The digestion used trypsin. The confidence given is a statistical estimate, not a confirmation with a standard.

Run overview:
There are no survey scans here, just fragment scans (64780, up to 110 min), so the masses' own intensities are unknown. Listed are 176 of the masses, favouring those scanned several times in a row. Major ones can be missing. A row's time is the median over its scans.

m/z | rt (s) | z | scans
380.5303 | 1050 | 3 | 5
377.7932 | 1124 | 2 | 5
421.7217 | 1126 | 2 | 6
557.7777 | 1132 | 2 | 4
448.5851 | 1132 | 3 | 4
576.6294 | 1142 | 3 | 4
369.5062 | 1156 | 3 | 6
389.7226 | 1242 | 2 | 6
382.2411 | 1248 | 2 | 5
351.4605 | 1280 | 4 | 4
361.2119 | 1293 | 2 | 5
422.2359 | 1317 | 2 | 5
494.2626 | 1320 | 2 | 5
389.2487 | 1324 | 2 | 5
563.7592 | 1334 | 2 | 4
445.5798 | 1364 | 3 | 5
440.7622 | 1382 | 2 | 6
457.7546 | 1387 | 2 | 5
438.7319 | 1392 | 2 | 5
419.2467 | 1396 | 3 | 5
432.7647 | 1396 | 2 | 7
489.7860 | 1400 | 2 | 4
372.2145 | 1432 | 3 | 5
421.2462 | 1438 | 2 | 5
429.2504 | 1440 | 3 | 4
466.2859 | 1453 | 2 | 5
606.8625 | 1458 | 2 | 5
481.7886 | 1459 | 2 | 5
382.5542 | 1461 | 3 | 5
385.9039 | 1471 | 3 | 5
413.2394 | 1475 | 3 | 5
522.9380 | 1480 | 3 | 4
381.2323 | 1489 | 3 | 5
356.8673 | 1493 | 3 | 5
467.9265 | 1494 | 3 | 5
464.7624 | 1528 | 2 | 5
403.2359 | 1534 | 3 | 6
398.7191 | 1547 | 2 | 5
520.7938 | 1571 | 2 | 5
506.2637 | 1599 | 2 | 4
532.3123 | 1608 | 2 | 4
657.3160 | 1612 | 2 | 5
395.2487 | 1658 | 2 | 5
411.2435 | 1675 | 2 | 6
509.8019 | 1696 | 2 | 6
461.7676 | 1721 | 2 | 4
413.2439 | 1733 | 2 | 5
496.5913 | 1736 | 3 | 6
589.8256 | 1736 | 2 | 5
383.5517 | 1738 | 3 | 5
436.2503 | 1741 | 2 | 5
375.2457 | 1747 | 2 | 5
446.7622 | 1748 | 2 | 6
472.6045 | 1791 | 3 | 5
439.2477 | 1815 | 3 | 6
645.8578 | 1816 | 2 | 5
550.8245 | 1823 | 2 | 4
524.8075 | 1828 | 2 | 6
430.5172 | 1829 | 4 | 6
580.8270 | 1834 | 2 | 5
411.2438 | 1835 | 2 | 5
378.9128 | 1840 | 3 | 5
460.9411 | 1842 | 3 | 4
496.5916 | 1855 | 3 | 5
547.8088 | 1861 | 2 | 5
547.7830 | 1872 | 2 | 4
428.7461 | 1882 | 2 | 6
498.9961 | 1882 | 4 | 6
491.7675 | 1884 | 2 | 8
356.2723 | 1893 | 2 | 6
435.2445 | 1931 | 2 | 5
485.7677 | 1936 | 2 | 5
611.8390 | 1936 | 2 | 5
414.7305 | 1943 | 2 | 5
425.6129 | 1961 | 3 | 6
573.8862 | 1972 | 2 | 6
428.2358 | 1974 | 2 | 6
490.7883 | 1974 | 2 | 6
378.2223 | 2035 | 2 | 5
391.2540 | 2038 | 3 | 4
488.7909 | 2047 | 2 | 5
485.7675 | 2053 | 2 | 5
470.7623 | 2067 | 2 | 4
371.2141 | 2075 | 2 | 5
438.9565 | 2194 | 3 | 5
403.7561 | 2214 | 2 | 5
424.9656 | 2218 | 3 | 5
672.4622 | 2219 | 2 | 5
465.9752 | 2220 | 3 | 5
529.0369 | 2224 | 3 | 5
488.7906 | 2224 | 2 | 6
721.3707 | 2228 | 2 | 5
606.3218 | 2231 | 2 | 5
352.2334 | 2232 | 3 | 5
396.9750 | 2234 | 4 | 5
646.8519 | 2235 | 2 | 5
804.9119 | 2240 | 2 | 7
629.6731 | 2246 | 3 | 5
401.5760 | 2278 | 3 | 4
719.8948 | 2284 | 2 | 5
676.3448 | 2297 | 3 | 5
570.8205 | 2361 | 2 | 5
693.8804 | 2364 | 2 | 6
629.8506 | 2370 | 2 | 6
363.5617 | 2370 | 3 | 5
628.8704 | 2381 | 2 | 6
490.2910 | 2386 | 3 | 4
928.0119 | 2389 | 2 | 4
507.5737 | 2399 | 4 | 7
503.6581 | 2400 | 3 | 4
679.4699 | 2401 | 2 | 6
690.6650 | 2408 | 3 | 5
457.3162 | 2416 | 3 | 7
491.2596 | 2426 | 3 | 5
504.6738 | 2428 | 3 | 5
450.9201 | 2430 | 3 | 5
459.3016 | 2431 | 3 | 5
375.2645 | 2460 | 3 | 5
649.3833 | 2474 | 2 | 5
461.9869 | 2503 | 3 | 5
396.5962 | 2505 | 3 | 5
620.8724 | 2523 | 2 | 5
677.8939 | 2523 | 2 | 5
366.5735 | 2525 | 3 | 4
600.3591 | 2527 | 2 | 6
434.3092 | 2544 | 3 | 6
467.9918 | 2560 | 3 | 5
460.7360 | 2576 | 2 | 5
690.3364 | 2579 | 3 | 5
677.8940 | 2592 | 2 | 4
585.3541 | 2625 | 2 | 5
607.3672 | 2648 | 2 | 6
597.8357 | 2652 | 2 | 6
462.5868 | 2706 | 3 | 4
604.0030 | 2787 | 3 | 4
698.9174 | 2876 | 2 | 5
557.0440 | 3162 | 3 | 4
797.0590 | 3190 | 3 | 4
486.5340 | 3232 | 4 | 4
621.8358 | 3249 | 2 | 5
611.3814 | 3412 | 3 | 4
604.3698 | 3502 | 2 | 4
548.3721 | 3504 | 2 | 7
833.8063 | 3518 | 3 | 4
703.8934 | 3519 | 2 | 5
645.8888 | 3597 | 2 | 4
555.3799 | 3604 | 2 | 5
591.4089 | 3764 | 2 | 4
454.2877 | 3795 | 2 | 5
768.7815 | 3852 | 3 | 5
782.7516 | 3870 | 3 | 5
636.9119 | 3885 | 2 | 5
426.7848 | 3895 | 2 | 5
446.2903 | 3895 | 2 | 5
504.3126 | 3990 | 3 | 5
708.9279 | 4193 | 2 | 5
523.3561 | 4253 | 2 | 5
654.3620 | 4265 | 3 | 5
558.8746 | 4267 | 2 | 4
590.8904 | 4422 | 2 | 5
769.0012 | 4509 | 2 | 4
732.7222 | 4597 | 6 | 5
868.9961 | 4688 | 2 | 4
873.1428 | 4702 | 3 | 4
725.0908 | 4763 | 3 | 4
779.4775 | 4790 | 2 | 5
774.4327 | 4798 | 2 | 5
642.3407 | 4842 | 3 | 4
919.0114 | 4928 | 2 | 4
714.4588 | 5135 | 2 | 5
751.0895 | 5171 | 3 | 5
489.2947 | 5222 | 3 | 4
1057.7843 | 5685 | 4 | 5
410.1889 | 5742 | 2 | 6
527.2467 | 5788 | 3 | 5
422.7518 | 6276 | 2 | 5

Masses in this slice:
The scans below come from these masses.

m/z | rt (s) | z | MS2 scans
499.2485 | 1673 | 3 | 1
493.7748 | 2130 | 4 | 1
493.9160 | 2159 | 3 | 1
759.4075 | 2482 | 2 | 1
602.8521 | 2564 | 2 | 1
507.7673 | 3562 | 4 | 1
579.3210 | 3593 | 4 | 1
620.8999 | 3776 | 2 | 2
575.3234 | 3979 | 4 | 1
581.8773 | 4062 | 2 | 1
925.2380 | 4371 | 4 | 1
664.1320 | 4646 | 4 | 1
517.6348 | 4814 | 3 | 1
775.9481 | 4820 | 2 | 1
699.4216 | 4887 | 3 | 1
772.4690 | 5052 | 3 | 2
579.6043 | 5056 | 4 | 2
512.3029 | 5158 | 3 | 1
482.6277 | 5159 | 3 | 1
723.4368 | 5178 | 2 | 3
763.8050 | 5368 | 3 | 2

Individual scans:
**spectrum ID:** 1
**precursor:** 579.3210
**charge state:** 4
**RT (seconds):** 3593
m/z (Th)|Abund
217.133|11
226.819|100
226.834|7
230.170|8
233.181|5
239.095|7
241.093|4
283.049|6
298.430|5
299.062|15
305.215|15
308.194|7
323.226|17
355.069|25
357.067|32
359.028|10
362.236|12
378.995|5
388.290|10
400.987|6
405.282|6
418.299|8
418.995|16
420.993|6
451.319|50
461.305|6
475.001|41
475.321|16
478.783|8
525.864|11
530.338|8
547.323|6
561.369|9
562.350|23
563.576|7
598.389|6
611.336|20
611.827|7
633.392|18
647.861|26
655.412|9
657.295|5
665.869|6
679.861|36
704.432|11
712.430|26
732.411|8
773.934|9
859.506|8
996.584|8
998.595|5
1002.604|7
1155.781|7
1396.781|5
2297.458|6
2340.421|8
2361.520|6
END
Call: (tmtpro)-GITGAM(ox)VDRHPFGGFK(tmtpro)
Probability: 0.99
Assigned peaks: 451.319 = y1+; 679.861 = b10++; 712.430 = y4+; 611.336 = b9++; 633.392 = b4+; 475.321 = b2+; 305.215 = whole tag; 362.236 = b1+; 704.432 = b5+; 655.412 = y3+; 859.506 = y5+; 732.411 = y10++; 478.783 = y6++; 598.389 = y2+

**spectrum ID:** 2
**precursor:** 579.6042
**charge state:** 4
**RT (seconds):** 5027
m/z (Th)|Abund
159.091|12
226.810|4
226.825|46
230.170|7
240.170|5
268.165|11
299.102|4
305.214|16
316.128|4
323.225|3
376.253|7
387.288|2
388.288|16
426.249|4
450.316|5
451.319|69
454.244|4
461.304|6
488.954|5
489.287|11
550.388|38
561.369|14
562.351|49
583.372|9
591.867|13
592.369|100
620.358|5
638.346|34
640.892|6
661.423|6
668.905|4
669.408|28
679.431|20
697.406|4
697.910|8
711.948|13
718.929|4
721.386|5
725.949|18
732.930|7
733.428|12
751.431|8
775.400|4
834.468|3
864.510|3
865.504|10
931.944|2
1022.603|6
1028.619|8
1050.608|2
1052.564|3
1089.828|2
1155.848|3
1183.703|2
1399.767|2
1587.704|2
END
Call: (tmtpro)-AFDIK(tmtpro)PGLWEVK(tmtpro)
Probability: 0.99
Assigned peaks: 592.369 = b5++; 451.319 = y1+; 550.388 = y2+; 638.346 = b3+; 669.408 = b7++; 679.431 = y3+; 725.949 = b8++; 305.214 = whole tag; 159.091 = imm(W); 268.165 = internal PGL; 865.504 = y4+; 751.431 = b4+; 376.253 = b1+; 640.892 = b6++; 661.423 = y3-H2O+; 454.244 = internal PGLW; 316.128 = internal WE

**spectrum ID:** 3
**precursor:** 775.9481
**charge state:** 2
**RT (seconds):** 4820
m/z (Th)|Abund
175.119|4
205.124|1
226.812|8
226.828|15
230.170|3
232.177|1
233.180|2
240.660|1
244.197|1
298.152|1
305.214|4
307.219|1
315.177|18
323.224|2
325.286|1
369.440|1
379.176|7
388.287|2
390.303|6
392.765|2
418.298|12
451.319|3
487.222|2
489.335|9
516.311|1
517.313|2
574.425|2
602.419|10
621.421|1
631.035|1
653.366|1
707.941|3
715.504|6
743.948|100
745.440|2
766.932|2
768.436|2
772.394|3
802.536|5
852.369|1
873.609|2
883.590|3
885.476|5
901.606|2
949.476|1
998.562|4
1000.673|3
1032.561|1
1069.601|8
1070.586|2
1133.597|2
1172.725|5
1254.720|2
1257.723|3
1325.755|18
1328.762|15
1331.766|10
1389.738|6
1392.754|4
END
Call: (tmtpro)-LAIISVVGDGM(ox)R
Probability: 0.99
Assigned peaks: 743.948 = p-CH4SO++; 315.177 = y3-CH4SO+; 418.298 = b1+; 602.419 = b3+; 489.335 = b2+; 1069.601 = y11-CH4SO+; 379.176 = y3+; 715.504 = b4+; 390.303 = a1+; 1172.725 = b9+; 885.476 = y9-CH4SO+; 802.536 = b5+; 175.119 = y1+; 305.214 = whole tag; 998.562 = y10-CH4SO+; 772.394 = y8-CH4SO+; 1000.673 = b7+; 883.590 = b6-H2O+; 1133.597 = y11+; 873.609 = a6+; 487.222 = y5-CH4SO+; 574.425 = a3+; 901.606 = b6+; 949.476 = y9+

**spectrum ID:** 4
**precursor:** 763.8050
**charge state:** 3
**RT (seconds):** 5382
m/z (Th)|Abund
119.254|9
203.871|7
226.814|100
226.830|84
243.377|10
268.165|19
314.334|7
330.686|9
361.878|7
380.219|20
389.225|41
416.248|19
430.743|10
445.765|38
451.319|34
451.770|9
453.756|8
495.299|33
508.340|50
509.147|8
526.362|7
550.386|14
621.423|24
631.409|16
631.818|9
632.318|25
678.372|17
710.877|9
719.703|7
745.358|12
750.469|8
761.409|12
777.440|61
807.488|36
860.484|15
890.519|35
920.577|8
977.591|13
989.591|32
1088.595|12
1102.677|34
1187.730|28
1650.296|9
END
Call: (tmtpro)-GTNTVIVLPIGIGQ(deam)LGK(tmtpro)
Probability: 0.99
Assigned peaks: 777.440 = b5+; 508.340 = y2+; 807.488 = y5+; 890.519 = b6+; 451.319 = y1+; 1102.677 = b8+; 989.591 = b7+; 1187.730 = y9+; 621.423 = y3+; 268.165 = internal PIG; 678.372 = b4+; 977.591 = y7+; 750.469 = y4+; 920.577 = y6+

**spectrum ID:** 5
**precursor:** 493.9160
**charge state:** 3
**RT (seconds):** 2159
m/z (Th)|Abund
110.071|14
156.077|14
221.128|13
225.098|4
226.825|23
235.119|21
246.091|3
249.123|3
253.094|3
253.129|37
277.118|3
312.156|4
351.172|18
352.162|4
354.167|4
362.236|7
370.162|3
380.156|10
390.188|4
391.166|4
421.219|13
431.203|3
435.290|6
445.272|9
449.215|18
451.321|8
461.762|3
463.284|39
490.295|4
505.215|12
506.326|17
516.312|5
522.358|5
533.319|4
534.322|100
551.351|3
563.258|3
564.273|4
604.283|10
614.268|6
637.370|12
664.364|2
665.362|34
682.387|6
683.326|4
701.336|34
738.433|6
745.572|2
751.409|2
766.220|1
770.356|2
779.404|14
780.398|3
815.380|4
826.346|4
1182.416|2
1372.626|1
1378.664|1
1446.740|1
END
Call: (tmtpro)-GTAMNPVDHPH
Probability: 0.99
Assigned peaks: 534.322 = b3+; 463.284 = b2+; 253.129 = y2+; 665.362 = b4+; 701.336 = y6+; 235.119 = y2-H2O+; 449.215 = internal PVDH; 351.172 = y6++; 506.326 = a3+; 110.071 = imm(H); 779.404 = b5+; 156.077 = y1+; 637.370 = a4+; 505.215 = y4+; 604.283 = y5+; 445.272 = b2-H2O+; 362.236 = b1+; 435.290 = a2+; 516.312 = b3-H2O+; 390.188 = y3+; 312.156 = internal PVD; 815.380 = y7+; 352.162 = internal VDH; 225.098 = internal DH-CO; 683.326 = y6-H2O+; 246.091 = internal MN; 253.094 = internal DH; 751.409 = a5+

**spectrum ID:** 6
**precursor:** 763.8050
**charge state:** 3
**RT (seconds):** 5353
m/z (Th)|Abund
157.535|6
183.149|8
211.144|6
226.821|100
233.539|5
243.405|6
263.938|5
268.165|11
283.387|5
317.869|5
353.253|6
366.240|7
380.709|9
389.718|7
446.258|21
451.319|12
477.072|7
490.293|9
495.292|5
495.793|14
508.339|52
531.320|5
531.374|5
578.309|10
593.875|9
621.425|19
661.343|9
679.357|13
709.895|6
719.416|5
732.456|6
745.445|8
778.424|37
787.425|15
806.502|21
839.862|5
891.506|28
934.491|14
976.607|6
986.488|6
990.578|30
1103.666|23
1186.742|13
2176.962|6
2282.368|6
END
Same precursor as scan 4 and at about the same time. A modification may sit on another residue here, which would move the fragments between the two sites. Shared peaks include scan 4's y1+, y2+ and y3+.
Call: (tmtpro)-GTN(deam)TVIVLPIGIGQLGK(tmtpro)
Probability: 0.95
Assigned peaks: 508.339 = y2+; 778.424 = b5+; 990.578 = b7+; 891.506 = b6+; 1103.666 = b8+; 806.502 = y5+; 621.425 = y3+; 679.357 = b4+; 1186.742 = y9+; 451.319 = y1+; 268.165 = internal PIG; 578.309 = b3+; 593.875 = y9++; 661.343 = b4-H2O+; 183.149 = internal LP-CO; 211.144 = internal LP; 976.607 = y7+; 732.456 = y4-NH3+

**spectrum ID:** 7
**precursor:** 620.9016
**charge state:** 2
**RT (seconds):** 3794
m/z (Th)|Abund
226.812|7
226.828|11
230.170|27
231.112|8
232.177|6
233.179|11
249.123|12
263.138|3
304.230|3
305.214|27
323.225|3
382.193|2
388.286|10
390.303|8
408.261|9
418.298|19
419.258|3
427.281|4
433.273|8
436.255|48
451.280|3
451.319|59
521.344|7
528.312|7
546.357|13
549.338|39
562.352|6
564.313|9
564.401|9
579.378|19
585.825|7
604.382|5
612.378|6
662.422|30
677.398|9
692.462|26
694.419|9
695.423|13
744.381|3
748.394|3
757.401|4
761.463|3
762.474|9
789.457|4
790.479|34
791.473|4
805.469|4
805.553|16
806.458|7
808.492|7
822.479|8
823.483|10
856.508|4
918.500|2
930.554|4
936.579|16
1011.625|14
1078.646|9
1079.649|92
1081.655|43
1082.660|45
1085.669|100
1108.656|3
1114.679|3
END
Call: none found

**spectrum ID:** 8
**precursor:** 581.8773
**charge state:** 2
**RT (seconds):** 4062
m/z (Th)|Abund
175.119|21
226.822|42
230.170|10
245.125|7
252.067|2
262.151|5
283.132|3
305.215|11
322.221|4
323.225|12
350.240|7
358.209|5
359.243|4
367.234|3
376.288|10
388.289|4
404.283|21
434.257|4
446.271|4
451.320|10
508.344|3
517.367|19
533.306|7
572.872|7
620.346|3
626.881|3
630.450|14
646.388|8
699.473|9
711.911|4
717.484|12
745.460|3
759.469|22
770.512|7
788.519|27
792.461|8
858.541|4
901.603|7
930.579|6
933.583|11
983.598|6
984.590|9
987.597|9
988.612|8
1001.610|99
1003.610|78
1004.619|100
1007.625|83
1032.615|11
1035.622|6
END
Call: (tmtpro)-VIISAISR
Probability: 0.99
Assigned peaks: 788.519 = b5+; 759.469 = y7+; 175.119 = y1+; 404.283 = b1+; 517.367 = b2+; 630.450 = b3+; 717.484 = b4+; 305.215 = whole tag; 376.288 = a1+; 699.473 = b4-H2O+; 646.388 = y6+; 245.125 = y2-NH3+; 572.872 = p-H2O++; 770.512 = b5-H2O+; 901.603 = b6+; 533.306 = y5+; 262.151 = y2+; 358.209 = y3-NH3+; 446.271 = y4+

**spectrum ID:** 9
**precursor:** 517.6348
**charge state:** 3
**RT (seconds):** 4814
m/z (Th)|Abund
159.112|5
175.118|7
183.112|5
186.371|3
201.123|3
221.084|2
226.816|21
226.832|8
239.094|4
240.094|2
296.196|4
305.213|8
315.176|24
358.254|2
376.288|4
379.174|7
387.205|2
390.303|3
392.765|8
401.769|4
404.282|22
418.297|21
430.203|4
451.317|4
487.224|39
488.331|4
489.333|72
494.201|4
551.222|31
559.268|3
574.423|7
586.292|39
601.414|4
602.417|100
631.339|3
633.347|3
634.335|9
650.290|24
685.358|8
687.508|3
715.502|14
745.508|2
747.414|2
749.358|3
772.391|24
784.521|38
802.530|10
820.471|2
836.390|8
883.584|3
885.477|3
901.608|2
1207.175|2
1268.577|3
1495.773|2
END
The same neutral mass as scan 3, in a different charge state and at about the same time. The peaks in common include scan 3's b1+, b2+, b3+, b4+, b5+, b6+, y1+ and y3+.
Call: (tmtpro)-LAIISVVGDGM(ox)R
Probability: 0.99
Assigned peaks: 602.417 = b3+; 489.333 = b2+; 487.224 = y5-CH4SO+; 586.292 = y6-CH4SO+; 784.521 = b5-H2O+; 551.222 = y5+; 315.176 = y3-CH4SO+; 650.290 = y6+; 772.391 = y8-CH4SO+; 418.297 = b1+; 715.502 = b4+; 802.530 = b5+; 685.358 = y7-CH4SO+; 836.390 = y8+; 305.213 = whole tag; 574.423 = a3+; 175.118 = y1+; 379.174 = y3+; 183.112 = internal IS-H2O; 239.094 = y4-NH3++; 430.203 = y4-CH4SO+; 494.201 = y4+; 687.508 = a4+; 885.477 = y9-CH4SO+; 201.123 = internal IS; 390.303 = a1+; 883.584 = b6-H2O+; 749.358 = y7+; 901.608 = b6+

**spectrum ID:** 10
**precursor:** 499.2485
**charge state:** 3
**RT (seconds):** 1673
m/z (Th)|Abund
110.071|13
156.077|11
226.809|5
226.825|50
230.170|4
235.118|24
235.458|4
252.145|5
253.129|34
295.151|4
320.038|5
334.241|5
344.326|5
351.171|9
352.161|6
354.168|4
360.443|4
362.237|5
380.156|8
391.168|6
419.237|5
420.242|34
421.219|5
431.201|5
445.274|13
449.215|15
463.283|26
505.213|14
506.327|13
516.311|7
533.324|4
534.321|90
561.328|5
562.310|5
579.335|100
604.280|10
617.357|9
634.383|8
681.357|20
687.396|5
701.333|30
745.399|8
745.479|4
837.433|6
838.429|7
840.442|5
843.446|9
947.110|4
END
Against scan 5, the neutral mass is about 16.00 Da heavier. Recurring here: scan 5's b2+, b3+, y1+, y2+, y4+, y5+, y6+ and y6++. Shifted by that mass: scan 5's b4+ to 681.357.
Call: (tmtpro)-GTAM(ox)NPVDHPH
Probability: 0.99
Assigned peaks: 534.321 = b3+; 253.129 = y2+; 701.333 = y6+; 463.283 = b2+; 235.118 = y2-H2O+; 681.357 = b4+; 449.215 = internal PVDH; 505.213 = y4+; 445.274 = b2-H2O+; 506.327 = a3+; 110.071 = imm(H); 156.077 = y1+; 604.280 = y5+; 617.357 = b4-CH4SO+; 351.171 = y6++; 516.311 = b3-H2O+; 352.161 = internal VDH; 362.237 = b1+; 334.241 = a1+

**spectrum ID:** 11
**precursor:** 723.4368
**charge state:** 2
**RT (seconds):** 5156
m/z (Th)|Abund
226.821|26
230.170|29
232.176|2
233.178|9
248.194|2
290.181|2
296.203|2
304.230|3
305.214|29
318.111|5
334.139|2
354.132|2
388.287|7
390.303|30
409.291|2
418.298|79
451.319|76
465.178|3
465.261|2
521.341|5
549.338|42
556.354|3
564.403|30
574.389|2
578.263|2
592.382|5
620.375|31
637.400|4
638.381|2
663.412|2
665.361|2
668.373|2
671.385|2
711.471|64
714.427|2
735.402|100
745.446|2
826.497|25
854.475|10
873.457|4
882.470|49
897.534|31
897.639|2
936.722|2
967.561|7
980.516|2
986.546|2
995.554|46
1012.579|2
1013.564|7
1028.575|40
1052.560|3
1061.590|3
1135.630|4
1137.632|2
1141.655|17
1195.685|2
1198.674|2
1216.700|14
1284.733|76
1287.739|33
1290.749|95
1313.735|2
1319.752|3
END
Call: (tmtpro)-LMADFLK(tmtpro)
Probability: 0.99
Assigned peaks: 735.402 = b4+; 418.298 = b1+; 451.319 = y1+; 711.471 = y3+; 882.470 = b5+; 995.554 = b6+; 549.338 = b2+; 1028.575 = y6+; 620.375 = b3+; 897.534 = y5+; 390.303 = a1+; 564.403 = y2+; 305.214 = whole tag; 826.497 = y4+; 854.475 = a5+; 967.561 = a6+; 318.111 = internal MAD; 592.382 = a3+; 521.341 = a2+; 465.178 = internal MADF; 714.427 = p-H2O++; 334.139 = internal ADF

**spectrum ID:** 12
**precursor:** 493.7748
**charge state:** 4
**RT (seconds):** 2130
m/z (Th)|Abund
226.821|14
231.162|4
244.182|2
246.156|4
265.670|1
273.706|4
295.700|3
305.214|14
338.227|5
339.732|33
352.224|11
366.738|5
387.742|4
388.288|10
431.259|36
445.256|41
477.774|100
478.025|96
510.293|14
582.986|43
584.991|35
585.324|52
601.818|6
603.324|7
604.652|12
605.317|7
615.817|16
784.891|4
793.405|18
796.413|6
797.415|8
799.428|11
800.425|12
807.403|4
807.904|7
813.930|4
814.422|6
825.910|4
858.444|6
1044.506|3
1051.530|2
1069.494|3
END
Call: (tmtpro)-RIEADM(ox)EEARK(tmtpro)
Probability: 0.90
Assigned peaks: 477.774 = p-CH4SO++++; 478.025 = p-CH4SO++++ isotope; 445.256 = b5++; 339.732 = y3++; 226.821 = y3+++; 305.214 = whole tag; 352.224 = b3++; 387.742 = b4++; 231.162 = b1++; 295.700 = y2-NH3++

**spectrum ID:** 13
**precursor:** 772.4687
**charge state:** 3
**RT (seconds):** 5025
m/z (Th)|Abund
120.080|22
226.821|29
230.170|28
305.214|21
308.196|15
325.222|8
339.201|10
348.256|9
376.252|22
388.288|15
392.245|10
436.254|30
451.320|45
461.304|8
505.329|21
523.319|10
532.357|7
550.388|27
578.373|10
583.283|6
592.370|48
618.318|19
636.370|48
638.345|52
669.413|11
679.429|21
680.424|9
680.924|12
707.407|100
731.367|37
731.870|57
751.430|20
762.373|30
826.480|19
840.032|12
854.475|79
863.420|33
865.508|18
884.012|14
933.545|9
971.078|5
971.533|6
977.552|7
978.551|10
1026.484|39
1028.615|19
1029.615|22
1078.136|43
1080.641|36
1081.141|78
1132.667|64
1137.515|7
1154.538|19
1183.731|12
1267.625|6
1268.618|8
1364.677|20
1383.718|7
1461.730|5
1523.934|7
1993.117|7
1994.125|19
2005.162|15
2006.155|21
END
Same neutral mass as scan 2, in a different charge state and at about the same time. The peaks in common include that scan's b3+, b4+, b5++, b7++, y1+, y2+, y3+ and y4+.
Call: (tmtpro)-AFDIK(tmtpro)PGLWEVK(tmtpro)
Probability: 0.99
Assigned peaks: 1132.667 = y7+; 638.345 = b3+; 592.370 = b5++; 451.320 = y1+; 550.388 = y2+; 120.080 = imm(F); 376.252 = b1+; 305.214 = whole tag; 679.429 = y3+; 751.430 = b4+; 865.508 = y4+; 1183.731 = b5+; 669.413 = b7++; 523.319 = b2+; 348.256 = a1+; 583.283 = internal PGLWE

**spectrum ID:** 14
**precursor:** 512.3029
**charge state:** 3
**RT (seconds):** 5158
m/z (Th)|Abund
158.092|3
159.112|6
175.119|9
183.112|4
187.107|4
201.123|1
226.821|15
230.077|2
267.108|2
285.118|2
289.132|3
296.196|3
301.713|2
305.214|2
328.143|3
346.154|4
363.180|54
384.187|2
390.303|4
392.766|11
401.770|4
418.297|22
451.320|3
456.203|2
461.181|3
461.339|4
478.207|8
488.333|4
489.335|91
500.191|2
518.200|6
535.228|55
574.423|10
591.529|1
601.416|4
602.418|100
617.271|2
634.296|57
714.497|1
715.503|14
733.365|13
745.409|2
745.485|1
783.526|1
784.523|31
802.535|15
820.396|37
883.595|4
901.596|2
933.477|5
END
Against scan 3, this peptide measures about 15.99 Da lighter. The peaks in common include that scan's b1+, b2+, b3+, b4+, b5+, b6+ and y1+. Moved by the same mass: that scan's y3+ to 363.180, y9+ to 933.477.
Call: (tmtpro)-LAIISVVGDGMR
Probability: 0.99
Assigned peaks: 602.418 = b3+; 489.335 = b2+; 634.296 = y6+; 535.228 = y5+; 363.180 = y3+; 820.396 = y8+; 784.523 = b5-H2O+; 418.297 = b1+; 802.535 = b5+; 715.503 = b4+; 733.365 = y7+; 574.423 = a3+; 175.119 = y1+; 478.207 = y4+; 159.112 = internal SV-CO; 518.200 = y5-NH3+; 933.477 = y9+; 183.112 = internal IS-H2O; 883.595 = b6-H2O+; 346.154 = y3-NH3+; 390.303 = a1+; 187.107 = internal SV; 461.339 = a2+; 461.181 = y4-NH3+; 158.092 = y1-NH3+; 289.132 = y2-NH3+; 617.271 = y6-NH3+; 901.596 = b6+; 305.214 = whole tag; 230.077 = internal GDG; 201.123 = internal IS

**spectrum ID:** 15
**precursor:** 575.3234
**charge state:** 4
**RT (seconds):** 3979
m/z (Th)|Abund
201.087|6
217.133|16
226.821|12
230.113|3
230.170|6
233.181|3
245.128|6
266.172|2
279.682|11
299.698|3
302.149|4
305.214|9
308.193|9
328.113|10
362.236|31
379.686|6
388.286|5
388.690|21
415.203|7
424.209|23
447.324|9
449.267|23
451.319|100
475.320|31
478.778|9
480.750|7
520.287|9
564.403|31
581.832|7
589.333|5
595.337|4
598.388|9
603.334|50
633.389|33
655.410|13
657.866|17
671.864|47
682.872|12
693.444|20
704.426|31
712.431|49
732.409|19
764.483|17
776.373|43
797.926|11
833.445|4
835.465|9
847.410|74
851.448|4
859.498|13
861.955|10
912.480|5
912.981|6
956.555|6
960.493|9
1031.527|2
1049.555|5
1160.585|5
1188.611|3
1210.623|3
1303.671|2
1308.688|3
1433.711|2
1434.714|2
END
Compared with scan 1, this peptide measures about 15.99 Da lighter. The peaks in common include that scan's b5+, y1+, y2+, y3+, y4+, y5+, y6++ and y10++. Shifted by that mass, divided by the ion's charge: that scan's b9++ to 603.334, b10++ to 671.864.
Call: (tmtpro)-GITGAMVDRHPFGGFK(tmtpro)
Probability: 0.99
Assigned peaks: 451.319 = y1+; 603.334 = b9++; 712.431 = y4+; 671.864 = b10++; 633.389 = b4+; 704.426 = b5+; 475.320 = b2+; 362.236 = b1+; 732.409 = y10++; 217.133 = internal PF-CO; 655.410 = y3+; 859.498 = y5+; 682.872 = y9++; 797.926 = y11++; 861.955 = y13++; 598.388 = y2+; 305.214 = whole tag; 835.465 = b6+; 478.778 = y6++; 447.324 = a2+; 956.555 = y6+; 245.128 = internal PF; 912.981 = y14++ isotope; 1049.555 = b8+; 912.480 = y14++; 833.445 = y12++; 302.149 = internal PFG; 230.113 = internal TGA; 299.698 = y2++

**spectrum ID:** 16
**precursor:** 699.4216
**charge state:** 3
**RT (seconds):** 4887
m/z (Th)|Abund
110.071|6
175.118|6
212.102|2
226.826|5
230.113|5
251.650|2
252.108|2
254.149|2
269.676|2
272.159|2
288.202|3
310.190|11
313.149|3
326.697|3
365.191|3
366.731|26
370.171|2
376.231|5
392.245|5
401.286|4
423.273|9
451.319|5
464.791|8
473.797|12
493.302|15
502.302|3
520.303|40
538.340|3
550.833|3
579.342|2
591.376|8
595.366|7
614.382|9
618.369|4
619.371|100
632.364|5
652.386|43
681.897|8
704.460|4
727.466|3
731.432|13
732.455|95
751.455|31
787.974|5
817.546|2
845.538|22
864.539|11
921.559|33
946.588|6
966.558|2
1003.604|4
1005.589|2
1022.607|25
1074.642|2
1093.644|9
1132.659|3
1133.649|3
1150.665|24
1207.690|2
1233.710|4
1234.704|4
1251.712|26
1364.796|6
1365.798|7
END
Call: (tmtpro)-SQVLITGATGLVGGHLLR
Probability: 0.99
Assigned peaks: 619.371 = b3+; 732.455 = b4+; 652.386 = y6+; 520.303 = b2+; 921.559 = y9+; 751.455 = y7+; 1251.712 = y13+; 1022.607 = y10+; 1150.665 = y12+; 845.538 = b5+; 864.539 = y8+; 1093.644 = y11+; 591.376 = a3+; 595.366 = y5+; 1365.798 = y14+ isotope; 175.118 = y1+; 1364.796 = y14+; 946.588 = b6+; 110.071 = imm(H); 392.245 = b1+; 376.231 = y7++; 230.113 = internal TGA; 1234.704 = y13-H2O+ isotope; 704.460 = a4+; 1233.710 = y13-H2O+; 1003.604 = b7+; 401.286 = y3+; 365.191 = internal GGHL; 288.202 = y2+; 326.697 = y6++; 1132.659 = y12-H2O+; 538.340 = y4+; 272.159 = internal ITG; 1074.642 = b8+; 252.108 = internal GGH; 254.149 = internal ITG-H2O; 212.102 = internal TGA-H2O; 1005.589 = y10-NH3+; 817.546 = a5+; 269.676 = y4++

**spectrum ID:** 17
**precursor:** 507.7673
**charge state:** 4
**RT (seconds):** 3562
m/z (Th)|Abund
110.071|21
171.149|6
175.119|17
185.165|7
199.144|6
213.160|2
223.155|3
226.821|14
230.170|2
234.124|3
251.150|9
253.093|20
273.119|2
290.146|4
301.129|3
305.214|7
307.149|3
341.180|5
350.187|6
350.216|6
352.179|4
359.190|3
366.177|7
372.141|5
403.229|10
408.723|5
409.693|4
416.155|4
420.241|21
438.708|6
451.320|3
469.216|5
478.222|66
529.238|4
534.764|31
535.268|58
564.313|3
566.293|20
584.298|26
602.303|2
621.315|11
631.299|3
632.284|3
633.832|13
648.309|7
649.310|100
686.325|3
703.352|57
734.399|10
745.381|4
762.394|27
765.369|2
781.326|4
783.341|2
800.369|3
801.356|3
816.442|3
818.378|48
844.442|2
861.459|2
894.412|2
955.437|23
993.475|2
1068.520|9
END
Call: (tmtpro)-DDNLVVLHDHYLDR
Probability: 0.99
Assigned peaks: 649.310 = b3+; 478.222 = y7++; 535.268 = b2+; 703.352 = y5+; 818.378 = y6+; 534.764 = y8++; 762.394 = b4+; 584.298 = y9++; 955.437 = y7+; 110.071 = imm(H); 420.241 = b1+; 253.093 = internal HD; 566.293 = y4+; 175.119 = y1+; 633.832 = y10++; 621.315 = a3+; 734.399 = a4+; 403.229 = y3+; 251.150 = internal LH; 1068.520 = y8+; 185.165 = internal LV-CO; 305.214 = whole tag; 366.177 = internal LHD; 171.149 = internal VV-CO; 350.216 = internal VLH; 199.144 = internal VV; 469.216 = y7-H2O++; 290.146 = y2+; 416.155 = internal DHY; 529.238 = internal DHYL; 352.179 = y5++; 409.693 = y6++; 631.299 = b3-H2O+; 800.369 = y6-H2O+; 223.155 = internal LH-CO; 301.129 = internal HY; 632.284 = b3-NH3+; 686.325 = y5-NH3+; 801.356 = y6-NH3+; 844.442 = b5-NH3+; 213.160 = internal LV; 273.119 = y2-NH3+; 861.459 = b5+

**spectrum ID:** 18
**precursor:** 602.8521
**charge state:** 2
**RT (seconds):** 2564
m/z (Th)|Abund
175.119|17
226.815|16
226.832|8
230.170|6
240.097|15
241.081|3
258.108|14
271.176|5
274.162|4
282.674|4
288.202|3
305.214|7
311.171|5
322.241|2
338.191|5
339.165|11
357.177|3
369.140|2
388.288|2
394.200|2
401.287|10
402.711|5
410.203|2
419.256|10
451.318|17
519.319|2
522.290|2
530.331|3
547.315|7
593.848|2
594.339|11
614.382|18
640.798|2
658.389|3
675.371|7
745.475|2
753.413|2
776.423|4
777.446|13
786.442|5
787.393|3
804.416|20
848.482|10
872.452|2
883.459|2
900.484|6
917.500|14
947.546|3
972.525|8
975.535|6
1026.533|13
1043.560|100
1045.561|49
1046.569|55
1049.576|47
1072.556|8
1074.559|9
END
Call: (tmtpro)-NQQELLR
Probability: 0.99
Assigned peaks: 804.416 = b4+; 175.119 = y1+; 917.500 = b5+; 594.339 = p-NH3++; 401.287 = y3+; 419.256 = b1+; 675.371 = b3+; 305.214 = whole tag; 547.315 = b2+; 786.442 = y6+; 271.176 = y2-NH3+; 776.423 = a4+; 787.393 = b4-NH3+; 530.331 = y4+; 658.389 = y5+; 288.202 = y2+; 593.848 = p-H2O++; 519.319 = a2+

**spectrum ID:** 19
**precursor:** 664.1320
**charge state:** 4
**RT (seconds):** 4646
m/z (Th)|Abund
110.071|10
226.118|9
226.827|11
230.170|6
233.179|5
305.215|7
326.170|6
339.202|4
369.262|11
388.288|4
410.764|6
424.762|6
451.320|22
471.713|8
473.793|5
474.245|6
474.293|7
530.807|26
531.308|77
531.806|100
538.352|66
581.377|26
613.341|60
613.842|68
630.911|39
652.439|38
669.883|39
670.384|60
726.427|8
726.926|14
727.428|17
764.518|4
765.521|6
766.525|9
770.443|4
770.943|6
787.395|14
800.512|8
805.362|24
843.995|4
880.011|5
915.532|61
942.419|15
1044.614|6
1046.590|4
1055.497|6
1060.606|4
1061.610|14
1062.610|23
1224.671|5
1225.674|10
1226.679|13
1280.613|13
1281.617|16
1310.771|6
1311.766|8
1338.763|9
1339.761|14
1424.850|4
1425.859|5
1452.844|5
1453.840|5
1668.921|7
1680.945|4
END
Call: (tmtpro)-K(tmtpro)PLDVVLPQLHEAMGGQGR
Probability: 0.90
Assigned peaks: 630.911 = b6++; 581.377 = b5++; 805.362 = y8+; 727.428 = b14+++; 1281.617 = y12+ isotope; 942.419 = y9+; 1280.613 = y12+; 369.262 = b1++; 110.071 = imm(H); 471.713 = y9++; 305.215 = whole tag; 474.245 = y5+; 1055.497 = y10+

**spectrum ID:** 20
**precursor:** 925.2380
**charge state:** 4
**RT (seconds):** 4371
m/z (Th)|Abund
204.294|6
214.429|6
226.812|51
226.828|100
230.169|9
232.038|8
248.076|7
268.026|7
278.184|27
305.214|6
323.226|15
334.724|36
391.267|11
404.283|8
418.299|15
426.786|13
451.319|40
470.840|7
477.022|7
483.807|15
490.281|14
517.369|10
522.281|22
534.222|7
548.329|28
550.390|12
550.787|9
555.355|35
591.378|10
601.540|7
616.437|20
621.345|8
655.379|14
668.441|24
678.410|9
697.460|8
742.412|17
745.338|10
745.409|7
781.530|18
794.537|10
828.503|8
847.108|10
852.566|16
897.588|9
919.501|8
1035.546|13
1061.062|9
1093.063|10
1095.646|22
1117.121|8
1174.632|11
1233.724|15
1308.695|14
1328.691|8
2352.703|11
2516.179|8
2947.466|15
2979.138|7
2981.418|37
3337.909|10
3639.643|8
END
Call: no peptide assigned

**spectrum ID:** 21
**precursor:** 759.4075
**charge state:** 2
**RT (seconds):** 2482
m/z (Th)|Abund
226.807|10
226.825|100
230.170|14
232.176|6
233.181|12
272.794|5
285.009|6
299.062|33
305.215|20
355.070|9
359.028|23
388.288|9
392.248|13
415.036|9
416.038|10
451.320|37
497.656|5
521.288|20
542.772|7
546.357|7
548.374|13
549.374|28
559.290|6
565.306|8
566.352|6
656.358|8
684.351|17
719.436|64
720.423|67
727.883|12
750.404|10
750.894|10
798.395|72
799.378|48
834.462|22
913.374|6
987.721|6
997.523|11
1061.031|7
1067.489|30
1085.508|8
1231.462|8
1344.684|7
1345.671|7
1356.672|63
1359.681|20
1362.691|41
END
Call: (tmtpro)-SEYNPGN(deam)K(tmtpro)
Probability: 0.85
Not ruled out: (tmtpro)-SEYN(deam)PGNK(tmtpro) (confidence 0.15)
The site of the modification is ambiguous.
Assigned peaks, taking the likeliest candidate: 798.395 = b4+; 720.423 = y4+; 451.320 = y1+; 1067.489 = b7+; 834.462 = y5+; 521.288 = b2+; 305.215 = whole tag; 684.351 = b3+; 392.248 = b1+; 997.523 = y6+; 750.894 = p-NH3++; 750.404 = p-H2O++; 656.358 = a3+; 566.352 = y2+

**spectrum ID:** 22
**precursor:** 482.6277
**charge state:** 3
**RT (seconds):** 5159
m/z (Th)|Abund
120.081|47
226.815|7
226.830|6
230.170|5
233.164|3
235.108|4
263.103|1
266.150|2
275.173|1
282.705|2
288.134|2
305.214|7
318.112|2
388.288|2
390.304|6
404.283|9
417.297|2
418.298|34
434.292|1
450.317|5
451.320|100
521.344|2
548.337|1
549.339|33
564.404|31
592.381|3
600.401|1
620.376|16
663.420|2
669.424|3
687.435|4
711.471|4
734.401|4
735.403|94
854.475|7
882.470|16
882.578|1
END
The same neutral mass as scan 11, at another charge and at about the same time. The peaks in common include scan 11's b1+, b2+, b3+, b4+, b5+, y1+, y2+ and y3+.
Call: (tmtpro)-LMADFLK(tmtpro)
Probability: 0.99
Assigned peaks: 451.320 = y1+; 735.403 = b4+; 120.081 = imm(F); 418.298 = b1+; 549.339 = b2+; 564.404 = y2+; 620.376 = b3+; 882.470 = b5+; 854.475 = a5+; 305.214 = whole tag; 390.304 = a1+; 235.108 = internal DF-CO; 711.471 = y3+; 592.381 = a3+; 318.112 = internal MAD; 521.344 = a2+; 282.705 = y2++; 263.103 = internal DF; 434.292 = y1-NH3+

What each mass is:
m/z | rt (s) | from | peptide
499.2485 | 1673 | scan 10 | (tmtpro)-GTAM(ox)NPVDHPH
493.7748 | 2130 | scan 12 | (tmtpro)-RIEADM(ox)EEARK(tmtpro)
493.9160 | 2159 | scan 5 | (tmtpro)-GTAMNPVDHPH
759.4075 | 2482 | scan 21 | (tmtpro)-SEYNPGN(deam)K(tmtpro) (site uncertain)
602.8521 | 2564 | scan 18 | (tmtpro)-NQQELLR
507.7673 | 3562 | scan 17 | (tmtpro)-DDNLVVLHDHYLDR
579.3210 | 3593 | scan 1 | (tmtpro)-GITGAM(ox)VDRHPFGGFK(tmtpro)
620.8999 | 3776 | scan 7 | not assigned
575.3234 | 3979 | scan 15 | (tmtpro)-GITGAMVDRHPFGGFK(tmtpro)
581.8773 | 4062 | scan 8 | (tmtpro)-VIISAISR
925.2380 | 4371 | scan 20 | not assigned
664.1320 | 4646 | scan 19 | (tmtpro)-K(tmtpro)PLDVVLPQLHEAMGGQGR
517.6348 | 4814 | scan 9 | (tmtpro)-LAIISVVGDGM(ox)R
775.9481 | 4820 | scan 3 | (tmtpro)-LAIISVVGDGM(ox)R
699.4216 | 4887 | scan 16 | (tmtpro)-SQVLITGATGLVGGHLLR
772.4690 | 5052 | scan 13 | (tmtpro)-AFDIK(tmtpro)PGLWEVK(tmtpro)
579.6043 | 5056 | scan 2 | (tmtpro)-AFDIK(tmtpro)PGLWEVK(tmtpro)
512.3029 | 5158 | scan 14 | (tmtpro)-LAIISVVGDGMR
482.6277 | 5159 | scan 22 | (tmtpro)-LMADFLK(tmtpro)
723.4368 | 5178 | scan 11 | (tmtpro)-LMADFLK(tmtpro)
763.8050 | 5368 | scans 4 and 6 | (tmtpro)-GTNTVIVLPIGIGQ(deam)LGK(tmtpro)